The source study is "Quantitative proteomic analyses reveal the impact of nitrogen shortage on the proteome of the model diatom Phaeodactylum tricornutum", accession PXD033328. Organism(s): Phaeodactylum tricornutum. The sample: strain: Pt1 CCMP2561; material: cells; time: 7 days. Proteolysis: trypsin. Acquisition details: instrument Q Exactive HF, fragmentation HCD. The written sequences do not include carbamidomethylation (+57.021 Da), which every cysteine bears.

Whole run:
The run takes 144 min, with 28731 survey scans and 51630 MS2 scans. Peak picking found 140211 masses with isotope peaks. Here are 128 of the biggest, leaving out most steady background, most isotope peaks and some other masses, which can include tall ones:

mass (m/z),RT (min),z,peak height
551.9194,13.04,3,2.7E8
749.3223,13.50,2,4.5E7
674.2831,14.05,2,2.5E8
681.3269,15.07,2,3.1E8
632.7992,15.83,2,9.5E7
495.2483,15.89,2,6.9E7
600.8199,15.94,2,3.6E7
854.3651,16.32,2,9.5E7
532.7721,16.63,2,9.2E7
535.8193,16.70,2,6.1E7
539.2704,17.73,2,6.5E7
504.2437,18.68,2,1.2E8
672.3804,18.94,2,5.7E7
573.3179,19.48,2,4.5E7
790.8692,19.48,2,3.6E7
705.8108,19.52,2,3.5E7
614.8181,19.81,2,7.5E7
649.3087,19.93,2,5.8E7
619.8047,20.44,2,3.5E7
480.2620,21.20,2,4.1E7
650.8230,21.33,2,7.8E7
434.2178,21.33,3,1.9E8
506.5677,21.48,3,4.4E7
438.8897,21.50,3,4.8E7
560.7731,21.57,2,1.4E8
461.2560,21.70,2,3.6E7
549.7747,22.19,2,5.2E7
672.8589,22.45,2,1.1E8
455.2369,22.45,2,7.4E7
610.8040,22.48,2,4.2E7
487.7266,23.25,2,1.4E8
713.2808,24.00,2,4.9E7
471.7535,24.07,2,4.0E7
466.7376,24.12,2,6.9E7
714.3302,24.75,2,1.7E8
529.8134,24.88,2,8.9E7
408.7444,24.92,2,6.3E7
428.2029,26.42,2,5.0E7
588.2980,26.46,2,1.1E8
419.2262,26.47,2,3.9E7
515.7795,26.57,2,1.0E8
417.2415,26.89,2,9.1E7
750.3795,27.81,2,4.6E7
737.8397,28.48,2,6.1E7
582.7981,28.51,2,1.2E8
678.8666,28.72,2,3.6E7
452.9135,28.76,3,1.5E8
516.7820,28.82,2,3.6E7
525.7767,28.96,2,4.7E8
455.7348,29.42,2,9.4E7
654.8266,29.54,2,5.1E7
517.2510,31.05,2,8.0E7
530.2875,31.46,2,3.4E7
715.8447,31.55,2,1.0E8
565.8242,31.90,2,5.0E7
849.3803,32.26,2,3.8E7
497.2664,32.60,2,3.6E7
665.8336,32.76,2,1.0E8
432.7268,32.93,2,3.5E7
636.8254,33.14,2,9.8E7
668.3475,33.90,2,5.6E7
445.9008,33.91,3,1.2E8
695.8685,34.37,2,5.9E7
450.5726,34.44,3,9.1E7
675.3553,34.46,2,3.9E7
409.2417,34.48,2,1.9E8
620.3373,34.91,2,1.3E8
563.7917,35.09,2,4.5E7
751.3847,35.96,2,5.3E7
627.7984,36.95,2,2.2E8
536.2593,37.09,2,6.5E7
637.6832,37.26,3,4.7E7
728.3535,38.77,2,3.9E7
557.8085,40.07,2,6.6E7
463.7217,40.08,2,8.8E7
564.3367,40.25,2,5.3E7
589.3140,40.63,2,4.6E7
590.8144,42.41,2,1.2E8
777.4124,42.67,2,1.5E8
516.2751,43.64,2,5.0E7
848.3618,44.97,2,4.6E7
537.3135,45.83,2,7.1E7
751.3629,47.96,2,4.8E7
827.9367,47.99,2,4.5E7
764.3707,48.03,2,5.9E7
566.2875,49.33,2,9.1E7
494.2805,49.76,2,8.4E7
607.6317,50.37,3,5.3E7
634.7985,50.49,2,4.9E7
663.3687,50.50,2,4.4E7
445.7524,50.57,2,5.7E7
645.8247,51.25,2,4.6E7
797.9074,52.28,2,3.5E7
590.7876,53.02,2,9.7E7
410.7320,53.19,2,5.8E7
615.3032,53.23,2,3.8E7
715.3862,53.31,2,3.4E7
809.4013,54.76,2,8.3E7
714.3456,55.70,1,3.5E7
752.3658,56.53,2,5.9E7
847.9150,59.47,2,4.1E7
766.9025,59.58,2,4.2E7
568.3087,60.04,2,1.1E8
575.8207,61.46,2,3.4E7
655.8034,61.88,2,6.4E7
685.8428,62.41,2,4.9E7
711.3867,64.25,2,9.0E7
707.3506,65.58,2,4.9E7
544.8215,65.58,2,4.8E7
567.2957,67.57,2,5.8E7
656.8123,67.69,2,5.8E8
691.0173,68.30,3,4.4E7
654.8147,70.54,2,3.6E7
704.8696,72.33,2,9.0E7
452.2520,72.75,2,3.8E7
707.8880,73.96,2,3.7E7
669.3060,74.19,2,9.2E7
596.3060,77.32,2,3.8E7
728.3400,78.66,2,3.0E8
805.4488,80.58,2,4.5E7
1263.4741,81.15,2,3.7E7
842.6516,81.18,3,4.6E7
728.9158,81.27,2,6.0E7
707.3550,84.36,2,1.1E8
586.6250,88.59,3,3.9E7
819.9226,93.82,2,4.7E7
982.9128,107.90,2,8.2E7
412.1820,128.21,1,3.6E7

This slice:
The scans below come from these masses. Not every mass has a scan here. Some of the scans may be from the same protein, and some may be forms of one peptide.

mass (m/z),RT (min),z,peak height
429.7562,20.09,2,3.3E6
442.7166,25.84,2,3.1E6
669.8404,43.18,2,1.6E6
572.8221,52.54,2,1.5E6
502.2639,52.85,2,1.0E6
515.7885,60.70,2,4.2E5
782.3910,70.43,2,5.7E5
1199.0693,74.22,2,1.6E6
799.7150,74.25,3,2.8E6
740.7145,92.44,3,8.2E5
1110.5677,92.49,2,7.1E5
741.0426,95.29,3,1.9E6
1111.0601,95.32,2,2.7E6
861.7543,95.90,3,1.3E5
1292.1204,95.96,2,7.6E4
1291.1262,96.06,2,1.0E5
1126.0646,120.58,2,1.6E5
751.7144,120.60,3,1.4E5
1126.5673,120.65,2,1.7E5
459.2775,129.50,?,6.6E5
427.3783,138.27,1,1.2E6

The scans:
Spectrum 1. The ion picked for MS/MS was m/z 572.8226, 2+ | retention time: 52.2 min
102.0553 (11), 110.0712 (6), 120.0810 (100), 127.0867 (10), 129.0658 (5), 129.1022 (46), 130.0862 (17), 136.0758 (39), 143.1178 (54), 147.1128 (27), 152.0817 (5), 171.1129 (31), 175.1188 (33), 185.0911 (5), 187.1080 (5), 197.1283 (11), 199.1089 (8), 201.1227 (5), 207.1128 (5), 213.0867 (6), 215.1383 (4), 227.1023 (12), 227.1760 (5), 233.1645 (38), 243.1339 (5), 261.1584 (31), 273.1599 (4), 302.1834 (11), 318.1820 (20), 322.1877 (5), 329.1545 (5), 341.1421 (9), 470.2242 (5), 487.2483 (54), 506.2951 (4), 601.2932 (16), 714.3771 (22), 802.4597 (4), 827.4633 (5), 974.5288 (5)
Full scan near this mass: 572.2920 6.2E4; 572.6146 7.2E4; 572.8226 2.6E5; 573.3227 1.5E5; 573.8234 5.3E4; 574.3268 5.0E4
Ranked matches:
  AVFIINPENK (secure)
Explained peaks: 102.0553 (immonium E); 120.0810 (immonium F); 129.1022 (y1-H2O); 130.0862 (y1-NH3); 143.1178 (a2); 147.1128 (y1); 171.1129 (b2); 199.1089 (int. PE-CO); 227.1023 (int. PE); 227.1760 (int. II); 261.1584 (y2); 318.1820 (b3); 470.2242 (y4-NH3); 487.2483 (y4); 601.2932 (y5); 714.3771 (y6); 827.4633 (y7); 974.5288 (y8)

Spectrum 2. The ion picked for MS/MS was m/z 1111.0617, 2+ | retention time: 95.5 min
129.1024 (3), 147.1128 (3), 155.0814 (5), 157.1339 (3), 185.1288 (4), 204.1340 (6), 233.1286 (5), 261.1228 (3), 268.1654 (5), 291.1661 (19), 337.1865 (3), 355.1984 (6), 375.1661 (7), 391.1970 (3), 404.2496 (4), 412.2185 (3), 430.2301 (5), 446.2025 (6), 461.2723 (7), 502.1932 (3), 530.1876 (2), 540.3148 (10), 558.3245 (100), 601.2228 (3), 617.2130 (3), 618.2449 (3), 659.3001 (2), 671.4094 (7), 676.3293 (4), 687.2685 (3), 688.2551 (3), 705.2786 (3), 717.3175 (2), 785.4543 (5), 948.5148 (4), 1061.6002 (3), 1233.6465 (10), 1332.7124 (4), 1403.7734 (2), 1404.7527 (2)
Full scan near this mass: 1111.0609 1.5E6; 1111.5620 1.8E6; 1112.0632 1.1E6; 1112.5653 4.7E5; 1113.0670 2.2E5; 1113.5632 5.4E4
Ranked matches:
  IASN[+0.9840]GPYNAVGDLYNIPGLSGK (favoured)
  IASNGPYN[+0.9840]AVGDLYNIPGLSGK (outside chance)
Explained peaks (top candidate): 129.1024 (y1-H2O); 147.1128 (y1); 155.0814 (int. GP); 157.1339 (a2); 185.1288 (b2); 204.1340 (y2); 233.1286 (int. PY-CO); 261.1228 (int. PY); 268.1654 (int. IPG); 291.1661 (y3); 355.1984 (int. PGLS); 375.1661 (int. PYN); 391.1970 (int. LYN); 404.2496 (y4); 412.2185 (int. PGLSG); 446.2025 (int. PYNA); 461.2723 (y5); 540.3148 (y6-H2O); 558.3245 (y6); 671.4094 (y7); 785.4543 (y8); 948.5148 (y9); 1061.6002 (y10); 1233.6465 (y12); 1332.7124 (y13)

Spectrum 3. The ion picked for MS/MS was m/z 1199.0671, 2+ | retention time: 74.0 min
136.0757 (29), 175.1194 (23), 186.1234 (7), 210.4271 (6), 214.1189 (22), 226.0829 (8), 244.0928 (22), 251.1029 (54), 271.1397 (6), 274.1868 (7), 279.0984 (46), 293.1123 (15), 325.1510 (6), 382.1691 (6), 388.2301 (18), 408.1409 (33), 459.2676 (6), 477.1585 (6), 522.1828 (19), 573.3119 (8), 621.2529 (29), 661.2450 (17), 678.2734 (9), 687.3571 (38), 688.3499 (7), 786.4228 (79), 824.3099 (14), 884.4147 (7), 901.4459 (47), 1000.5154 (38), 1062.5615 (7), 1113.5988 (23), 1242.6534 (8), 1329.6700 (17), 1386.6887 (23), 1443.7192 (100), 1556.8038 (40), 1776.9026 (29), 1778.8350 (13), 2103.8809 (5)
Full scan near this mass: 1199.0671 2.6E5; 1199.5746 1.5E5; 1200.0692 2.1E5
Ranked matches:
  DYENVGYLGGSEIVDVNNANVR (secure)
Explained peaks: 136.0757 (immonium Y); 175.1194 (y1); 186.1234 (int. NV-CO); 214.1189 (int. NV); 226.0829 (int. EN-H2O); 244.0928 (int. EN); 251.1029 (a2); 271.1397 (int. NVG); 274.1868 (y2); 279.0984 (b2); 293.1123 (int. YE); 388.2301 (y3); 408.1409 (b3); 459.2676 (y4); 522.1828 (b4); 573.3119 (y5); 621.2529 (b5); 661.2450 (b6-NH3); 678.2734 (b6); 687.3571 (y6); 786.4228 (y7); 824.3099 (b7-NH3); 884.4147 (y8-NH3); 901.4459 (y8); 1000.5154 (y9); 1113.5988 (y10); 1242.6534 (y11); 1329.6700 (y12); 1386.6887 (y13); 1443.7192 (y14); 1556.8038 (y15); 1776.9026 (y17)

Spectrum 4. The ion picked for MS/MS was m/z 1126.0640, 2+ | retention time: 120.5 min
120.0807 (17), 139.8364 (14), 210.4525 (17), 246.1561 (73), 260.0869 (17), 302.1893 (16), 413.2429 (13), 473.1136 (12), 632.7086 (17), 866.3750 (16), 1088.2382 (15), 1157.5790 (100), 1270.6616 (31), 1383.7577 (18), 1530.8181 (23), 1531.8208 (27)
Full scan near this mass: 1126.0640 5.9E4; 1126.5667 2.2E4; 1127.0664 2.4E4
Ranked matches:
  SGDFAGSVFLLPIVSAEEADAR (probable)
Explained peaks: 120.0807 (immonium F); 246.1561 (y2); 260.0869 (b3); 1157.5790 (y11); 1270.6616 (y12); 1383.7577 (y13); 1530.8181 (y14); 1531.8208 (y14 isotope)

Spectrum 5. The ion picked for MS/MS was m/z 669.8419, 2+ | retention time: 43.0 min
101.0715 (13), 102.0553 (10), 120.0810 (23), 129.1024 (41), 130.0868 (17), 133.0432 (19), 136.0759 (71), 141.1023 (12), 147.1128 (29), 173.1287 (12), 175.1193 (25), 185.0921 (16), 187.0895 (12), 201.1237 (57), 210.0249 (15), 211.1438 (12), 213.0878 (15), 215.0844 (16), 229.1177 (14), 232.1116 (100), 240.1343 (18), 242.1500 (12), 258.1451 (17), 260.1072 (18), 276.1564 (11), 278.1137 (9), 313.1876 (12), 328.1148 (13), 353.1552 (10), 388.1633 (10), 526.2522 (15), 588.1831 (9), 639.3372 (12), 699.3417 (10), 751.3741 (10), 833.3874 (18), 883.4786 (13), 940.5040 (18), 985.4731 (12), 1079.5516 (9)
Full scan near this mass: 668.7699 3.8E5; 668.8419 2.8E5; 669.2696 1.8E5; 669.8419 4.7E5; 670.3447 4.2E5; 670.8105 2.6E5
Ranked matches:
  CVQALQLSYEK (secure)
Explained peaks: 101.0715 (immonium Q); 102.0553 (immonium E); 129.1024 (y1-H2O); 130.0868 (y1-NH3); 133.0432 (a1); 136.0759 (immonium Y); 147.1128 (y1); 173.1287 (int. LS-CO); 201.1237 (int. LS); 232.1116 (a2); 242.1500 (int. LQ); 258.1451 (y2-H2O); 260.1072 (b2); 276.1564 (y2); 313.1876 (int. QAL); 388.1633 (b3); 526.2522 (y4); 639.3372 (y5)

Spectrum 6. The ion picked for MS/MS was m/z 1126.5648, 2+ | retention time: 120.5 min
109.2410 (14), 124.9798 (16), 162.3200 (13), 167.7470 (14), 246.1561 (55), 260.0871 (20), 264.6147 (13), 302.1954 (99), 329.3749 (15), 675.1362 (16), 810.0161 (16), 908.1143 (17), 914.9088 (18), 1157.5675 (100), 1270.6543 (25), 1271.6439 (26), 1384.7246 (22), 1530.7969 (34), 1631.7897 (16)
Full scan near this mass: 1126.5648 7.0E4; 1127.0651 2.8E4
Ranked matches:
  SGDFAGSVFLLPIVSAEEADAR picked at isotope +1 (uncertain)
Explained peaks: 246.1561 (y2); 260.0871 (b3); 1157.5675 (y11); 1270.6543 (y12); 1530.7969 (y14)

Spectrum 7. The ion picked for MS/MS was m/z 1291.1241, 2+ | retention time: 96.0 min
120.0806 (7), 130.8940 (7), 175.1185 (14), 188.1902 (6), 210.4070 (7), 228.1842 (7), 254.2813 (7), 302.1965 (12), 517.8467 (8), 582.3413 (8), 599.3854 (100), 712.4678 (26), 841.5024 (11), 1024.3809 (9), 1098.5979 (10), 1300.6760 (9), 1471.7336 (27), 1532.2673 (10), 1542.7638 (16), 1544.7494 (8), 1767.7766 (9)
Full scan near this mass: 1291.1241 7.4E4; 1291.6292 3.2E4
Ranked matches:
  SISTAFGM[+15.9949]LDAGNSDEQELPLTIR (probable)
Explained peaks: 120.0806 (immonium F); 175.1185 (y1); 599.3854 (y5); 712.4678 (y6); 841.5024 (y7); 1098.5979 (y9); 1300.6760 (y11); 1471.7336 (y13); 1542.7638 (y14)

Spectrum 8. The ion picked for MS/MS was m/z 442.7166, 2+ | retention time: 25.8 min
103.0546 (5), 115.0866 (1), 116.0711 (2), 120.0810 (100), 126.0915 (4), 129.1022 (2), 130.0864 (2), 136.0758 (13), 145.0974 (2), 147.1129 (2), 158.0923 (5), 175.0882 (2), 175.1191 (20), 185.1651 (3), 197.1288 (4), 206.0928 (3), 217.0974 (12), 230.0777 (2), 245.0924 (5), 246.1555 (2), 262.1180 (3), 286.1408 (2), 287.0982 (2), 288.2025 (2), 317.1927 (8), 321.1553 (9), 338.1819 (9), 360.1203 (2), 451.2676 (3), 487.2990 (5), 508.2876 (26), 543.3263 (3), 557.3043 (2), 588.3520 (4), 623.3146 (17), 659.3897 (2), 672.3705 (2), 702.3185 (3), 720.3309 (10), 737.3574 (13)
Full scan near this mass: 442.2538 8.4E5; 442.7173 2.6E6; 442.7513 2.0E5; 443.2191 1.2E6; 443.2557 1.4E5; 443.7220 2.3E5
Ranked matches:
  FNN[+0.9840]GLYR (secure)
Explained peaks: 120.0810 (immonium F); 136.0758 (immonium Y); 158.0923 (y1-NH3); 175.1191 (y1); 230.0777 (int. NN[+0.9840]); 245.0924 (b2-NH3); 262.1180 (b2); 286.1408 (int. N[+0.9840]GL); 287.0982 (int. NN[+0.9840]G); 321.1553 (y2-NH3); 338.1819 (y2); 360.1203 (b3-NH3); 451.2676 (y3); 508.2876 (y4); 623.3146 (y5); 720.3309 (y6-NH3); 737.3574 (y6)

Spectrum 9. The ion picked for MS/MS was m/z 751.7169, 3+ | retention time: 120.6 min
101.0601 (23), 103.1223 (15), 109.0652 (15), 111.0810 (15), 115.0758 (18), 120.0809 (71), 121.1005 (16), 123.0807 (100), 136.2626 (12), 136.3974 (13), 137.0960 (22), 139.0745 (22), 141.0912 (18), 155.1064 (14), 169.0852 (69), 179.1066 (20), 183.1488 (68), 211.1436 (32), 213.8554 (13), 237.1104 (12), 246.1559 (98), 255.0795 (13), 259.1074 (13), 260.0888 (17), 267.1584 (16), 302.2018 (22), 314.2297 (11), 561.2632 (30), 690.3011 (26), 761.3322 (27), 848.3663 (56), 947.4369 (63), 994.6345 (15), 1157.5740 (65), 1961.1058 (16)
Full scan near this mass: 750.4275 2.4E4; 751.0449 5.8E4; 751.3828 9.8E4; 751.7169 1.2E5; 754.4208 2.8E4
Ranked matches:
  SGDFAGSVFLLPIVSAEEADAR picked at isotope +2 (probable)
Explained peaks: 120.0809 (immonium F); 183.1488 (int. LP-CO); 211.1436 (int. LP); 246.1559 (y2); 260.0888 (b3); 561.2632 (y5); 690.3011 (y6); 761.3322 (y7); 848.3663 (y8); 947.4369 (y9); 1157.5740 (y11)

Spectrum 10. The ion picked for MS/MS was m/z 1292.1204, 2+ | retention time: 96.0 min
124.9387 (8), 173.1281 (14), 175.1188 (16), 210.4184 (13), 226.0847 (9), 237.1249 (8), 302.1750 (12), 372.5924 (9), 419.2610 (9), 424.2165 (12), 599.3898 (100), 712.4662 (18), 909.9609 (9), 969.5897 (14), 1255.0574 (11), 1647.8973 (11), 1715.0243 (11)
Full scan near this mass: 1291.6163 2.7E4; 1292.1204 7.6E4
Ranked matches:
  SISTAFGM[+15.9949]LDAGN[+0.9840]SDEQELPLTIR picked at isotope +1 (uncertain)
  SISTAFGM[+15.9949]LDAGNSDEQELPLTIR picked at isotope +2 (outside chance)
Explained peaks (top candidate): 173.1281 (a2); 175.1188 (y1); 599.3898 (y5); 712.4662 (y6); 969.5897 (y8)

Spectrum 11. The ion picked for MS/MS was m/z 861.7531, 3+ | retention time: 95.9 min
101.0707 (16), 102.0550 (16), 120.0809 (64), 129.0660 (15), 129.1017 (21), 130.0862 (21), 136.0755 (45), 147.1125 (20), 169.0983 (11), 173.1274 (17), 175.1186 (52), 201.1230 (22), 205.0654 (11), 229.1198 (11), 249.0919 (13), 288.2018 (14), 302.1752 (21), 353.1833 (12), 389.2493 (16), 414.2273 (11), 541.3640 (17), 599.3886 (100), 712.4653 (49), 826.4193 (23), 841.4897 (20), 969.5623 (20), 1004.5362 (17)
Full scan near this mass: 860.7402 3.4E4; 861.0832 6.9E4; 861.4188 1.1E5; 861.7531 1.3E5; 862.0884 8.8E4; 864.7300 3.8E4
Ranked matches:
  SISTAFGM[+15.9949]LDAGNSDEQELPLTIR picked at isotope +2 (favoured)
  SISTAFGM[+15.9949]LDAGN[+0.9840]SDEQELPLTIR picked at isotope +1 (outside chance)
Explained peaks (top candidate): 101.0707 (immonium Q); 102.0550 (immonium E); 120.0809 (immonium F); 129.0660 (int. AG); 173.1274 (a2); 175.1186 (y1); 201.1230 (b2); 205.0654 (int. GM[+15.9949]); 229.1198 (int. LD); 288.2018 (y2); 389.2493 (y3); 599.3886 (y5); 712.4653 (y6); 969.5623 (y8)

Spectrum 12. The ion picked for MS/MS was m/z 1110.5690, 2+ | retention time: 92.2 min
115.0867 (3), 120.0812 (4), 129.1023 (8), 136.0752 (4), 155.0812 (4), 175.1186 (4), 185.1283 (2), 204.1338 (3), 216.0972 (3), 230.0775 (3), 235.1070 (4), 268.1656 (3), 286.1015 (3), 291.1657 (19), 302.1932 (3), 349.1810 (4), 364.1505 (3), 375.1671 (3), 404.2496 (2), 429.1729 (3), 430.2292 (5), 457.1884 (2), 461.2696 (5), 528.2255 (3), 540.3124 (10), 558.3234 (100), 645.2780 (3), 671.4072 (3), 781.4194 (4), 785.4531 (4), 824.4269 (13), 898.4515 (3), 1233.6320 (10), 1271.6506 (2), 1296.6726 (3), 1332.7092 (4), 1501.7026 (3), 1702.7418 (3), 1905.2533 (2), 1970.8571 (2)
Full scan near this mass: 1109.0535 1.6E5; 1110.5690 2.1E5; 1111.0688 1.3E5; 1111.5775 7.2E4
Ranked matches:
  IASNGPYNAVGDLYNIPGLSGK (probable)
Explained peaks: 129.1023 (y1-H2O); 136.0752 (immonium Y); 155.0812 (int. GP); 185.1283 (b2); 204.1338 (y2); 268.1656 (int. IPG); 291.1657 (y3); 375.1671 (int. PYN); 404.2496 (y4); 461.2696 (y5); 540.3124 (y6-H2O); 558.3234 (y6); 671.4072 (y7); 785.4531 (y8); 1332.7092 (y13)

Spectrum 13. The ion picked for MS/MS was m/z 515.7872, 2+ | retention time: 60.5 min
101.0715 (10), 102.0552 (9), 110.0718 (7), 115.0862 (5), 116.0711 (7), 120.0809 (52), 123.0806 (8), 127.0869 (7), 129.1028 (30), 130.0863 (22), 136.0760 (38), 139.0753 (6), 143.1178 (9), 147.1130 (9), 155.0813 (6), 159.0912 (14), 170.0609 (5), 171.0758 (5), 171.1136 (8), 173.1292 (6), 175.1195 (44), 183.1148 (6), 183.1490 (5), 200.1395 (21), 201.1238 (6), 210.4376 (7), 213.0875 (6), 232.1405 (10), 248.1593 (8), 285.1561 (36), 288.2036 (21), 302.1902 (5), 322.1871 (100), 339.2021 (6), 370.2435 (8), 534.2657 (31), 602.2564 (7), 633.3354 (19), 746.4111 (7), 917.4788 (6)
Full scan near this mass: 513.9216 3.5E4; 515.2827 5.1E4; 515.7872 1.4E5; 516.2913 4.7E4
Ranked matches:
  LGNIVPDFR (secure)
Explained peaks: 120.0809 (immonium F); 143.1178 (a2); 171.1136 (b2); 175.1195 (y1); 213.0875 (int. PD); 285.1561 (b3); 322.1871 (y2); 534.2657 (y4); 633.3354 (y5); 746.4111 (y6); 917.4788 (y8)

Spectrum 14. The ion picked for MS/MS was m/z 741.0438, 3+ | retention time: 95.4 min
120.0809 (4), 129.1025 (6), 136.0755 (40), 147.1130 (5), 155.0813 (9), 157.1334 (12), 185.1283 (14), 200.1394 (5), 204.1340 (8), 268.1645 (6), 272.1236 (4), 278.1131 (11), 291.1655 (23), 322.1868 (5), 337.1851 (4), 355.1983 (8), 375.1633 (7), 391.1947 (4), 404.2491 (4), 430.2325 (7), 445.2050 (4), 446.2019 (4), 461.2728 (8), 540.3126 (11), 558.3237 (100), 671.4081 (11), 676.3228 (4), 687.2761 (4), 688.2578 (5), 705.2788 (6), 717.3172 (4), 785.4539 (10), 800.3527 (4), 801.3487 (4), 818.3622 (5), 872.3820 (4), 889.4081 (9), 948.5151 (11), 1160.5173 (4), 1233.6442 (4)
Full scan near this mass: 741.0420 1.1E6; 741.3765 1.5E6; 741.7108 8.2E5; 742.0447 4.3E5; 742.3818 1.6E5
Relative to scan 12, this peptide measures about 0.99 Da heavier. The peaks in common include scan 12's b2, y2, y3, y4, y5, y6, y7 and y8.
Ranked matches:
  IASN[+0.9840]GPYNAVGDLYNIPGLSGK (probable)
Explained peaks: 129.1025 (y1-H2O); 136.0755 (immonium Y); 147.1130 (y1); 155.0813 (int. GP); 157.1334 (a2); 185.1283 (b2); 204.1340 (y2); 268.1645 (int. IPG); 272.1236 (int. VGD); 278.1131 (int. YN); 291.1655 (y3); 355.1983 (int. PGLS); 375.1633 (int. PYN); 391.1947 (int. LYN); 404.2491 (y4); 446.2019 (int. PYNA); 461.2728 (y5); 540.3126 (y6-H2O); 558.3237 (y6); 671.4081 (y7); 785.4539 (y8); 800.3527 (b8-H2O); 801.3487 (b8-NH3); 818.3622 (b8); 872.3820 (b9-NH3); 889.4081 (b9); 948.5151 (y9); 1160.5173 (b12); 1233.6442 (y12)

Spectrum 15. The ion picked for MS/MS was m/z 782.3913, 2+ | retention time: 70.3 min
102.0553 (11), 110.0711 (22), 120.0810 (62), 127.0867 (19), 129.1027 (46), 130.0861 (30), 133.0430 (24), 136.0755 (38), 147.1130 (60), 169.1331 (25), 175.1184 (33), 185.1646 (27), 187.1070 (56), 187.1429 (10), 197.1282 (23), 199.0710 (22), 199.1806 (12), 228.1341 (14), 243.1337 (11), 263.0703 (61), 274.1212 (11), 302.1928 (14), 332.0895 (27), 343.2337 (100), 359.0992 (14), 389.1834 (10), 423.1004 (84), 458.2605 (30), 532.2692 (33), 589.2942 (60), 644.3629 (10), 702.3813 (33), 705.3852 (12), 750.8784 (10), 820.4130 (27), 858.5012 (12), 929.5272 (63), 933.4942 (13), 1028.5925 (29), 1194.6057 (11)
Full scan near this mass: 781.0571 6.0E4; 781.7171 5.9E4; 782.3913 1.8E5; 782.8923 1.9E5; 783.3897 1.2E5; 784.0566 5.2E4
Ranked matches:
  M[+15.9949]DCLVATLSVDPVK (secure)
Explained peaks: 129.1027 (y1-H2O); 130.0861 (y1-NH3); 133.0430 (immonium C(cam)); 147.1130 (y1); 199.0710 (b2-CH4SO); 263.0703 (b2); 343.2337 (y3); 359.0992 (b3-CH4SO); 423.1004 (b3); 458.2605 (y4); 644.3629 (y6); 858.5012 (y8); 929.5272 (y9); 1028.5925 (y10)

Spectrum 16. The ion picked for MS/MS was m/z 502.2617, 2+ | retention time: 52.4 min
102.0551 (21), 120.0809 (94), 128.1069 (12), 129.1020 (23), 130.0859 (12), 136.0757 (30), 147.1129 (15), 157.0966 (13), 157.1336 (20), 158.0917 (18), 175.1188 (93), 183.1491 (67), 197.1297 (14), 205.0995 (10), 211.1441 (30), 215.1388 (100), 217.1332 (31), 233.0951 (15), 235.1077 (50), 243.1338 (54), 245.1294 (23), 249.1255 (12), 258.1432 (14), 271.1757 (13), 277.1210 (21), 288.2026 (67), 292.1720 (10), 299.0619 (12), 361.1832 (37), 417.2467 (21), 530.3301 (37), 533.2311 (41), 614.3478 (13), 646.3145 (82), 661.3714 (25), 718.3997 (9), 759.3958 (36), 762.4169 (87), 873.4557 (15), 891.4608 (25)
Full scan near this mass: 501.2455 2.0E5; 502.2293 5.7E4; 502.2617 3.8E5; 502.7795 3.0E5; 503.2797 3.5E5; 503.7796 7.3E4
Ranked matches:
  FPIIGDADR (secure)
Explained peaks: 120.0809 (immonium F); 158.0917 (y1-NH3); 175.1188 (y1); 217.1332 (a2); 245.1294 (b2); 361.1832 (y3); 533.2311 (y5); 646.3145 (y6); 759.3958 (y7)
Probable second peptide in the scan: LETMIEIR, 2+, precursor 502.78. Ions: 243.1338 (b2); 288.2026 (y2); 417.2467 (y3); 530.3301 (y4); 661.3714 (y5); 762.4169 (y6); 891.4608 (y7)

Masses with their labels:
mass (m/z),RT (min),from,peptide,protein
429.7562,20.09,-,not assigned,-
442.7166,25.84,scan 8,FNN[+0.9840]GLYR,psbU
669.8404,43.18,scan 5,CVQALQLSYEK,Thioredoxin domain-containing protein (B7GCV6)
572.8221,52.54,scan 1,AVFIINPENK,Thioredoxin domain-containing protein (B7GCV6)
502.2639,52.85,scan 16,FPIIGDADR,Thioredoxin domain-containing protein (B7GCV6)
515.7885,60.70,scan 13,LGNIVPDFR,Thioredoxin domain-containing protein (B7GCV6)
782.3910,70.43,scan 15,M[+15.9949]DCLVATLSVDPVK,Thioredoxin domain-containing protein (B7GCV6)
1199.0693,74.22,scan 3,DYENVGYLGGSEIVDVNNANVR,psbU
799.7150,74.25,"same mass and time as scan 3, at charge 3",DYENVGYLGGSEIVDVNNANVR,psbU
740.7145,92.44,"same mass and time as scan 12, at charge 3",IASNGPYNAVGDLYNIPGLSGK,psbU
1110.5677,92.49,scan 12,IASNGPYNAVGDLYNIPGLSGK,psbU
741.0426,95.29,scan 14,IASN[+0.9840]GPYNAVGDLYNIPGLSGK,psbU
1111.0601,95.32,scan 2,IASN[+0.9840]GPYNAVGDLYNIPGLSGK (site uncertain),psbU
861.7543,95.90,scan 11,SISTAFGM[+15.9949]LDAGNSDEQELPLTIR picked at isotope +2 (uncertain),Thioredoxin domain-containing protein (B7GCV6)
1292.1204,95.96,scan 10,SISTAFGM[+15.9949]LDAGN[+0.9840]SDEQELPLTIR picked at isotope +1 (only a guess),"Thioredoxin domain-containing protein (B7GCV6), if the peptide is right"
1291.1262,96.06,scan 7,SISTAFGM[+15.9949]LDAGNSDEQELPLTIR,Thioredoxin domain-containing protein (B7GCV6)
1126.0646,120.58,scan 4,SGDFAGSVFLLPIVSAEEADAR,Thioredoxin domain-containing protein (B7GCV6)
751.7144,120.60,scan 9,SGDFAGSVFLLPIVSAEEADAR picked at isotope +2,Thioredoxin domain-containing protein (B7GCV6)
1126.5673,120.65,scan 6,SGDFAGSVFLLPIVSAEEADAR picked at isotope +1 (uncertain),"Thioredoxin domain-containing protein (B7GCV6), if the peptide is right"
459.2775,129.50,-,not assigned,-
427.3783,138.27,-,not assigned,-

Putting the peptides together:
- Scans 1, 4, 5, 7, 9, 11, 13, 15 and 16: 7 peptides of Thioredoxin domain-containing protein (PHATRDRAFT_50084, B7GCV6). These scans cover residues 26-34, 84-97, 118-160, 181-191 and 214-235 of its 260 residues. Scans 6 and 10 may belong here too.
- Scans 2, 3, 8, 12 and 14: 3 peptides of Photosystem II extrinsic protein U, chloroplastic (psbU, Q84XB6). These scans cover residues 58-79, 95-116 and 142-148 of its 148 residues.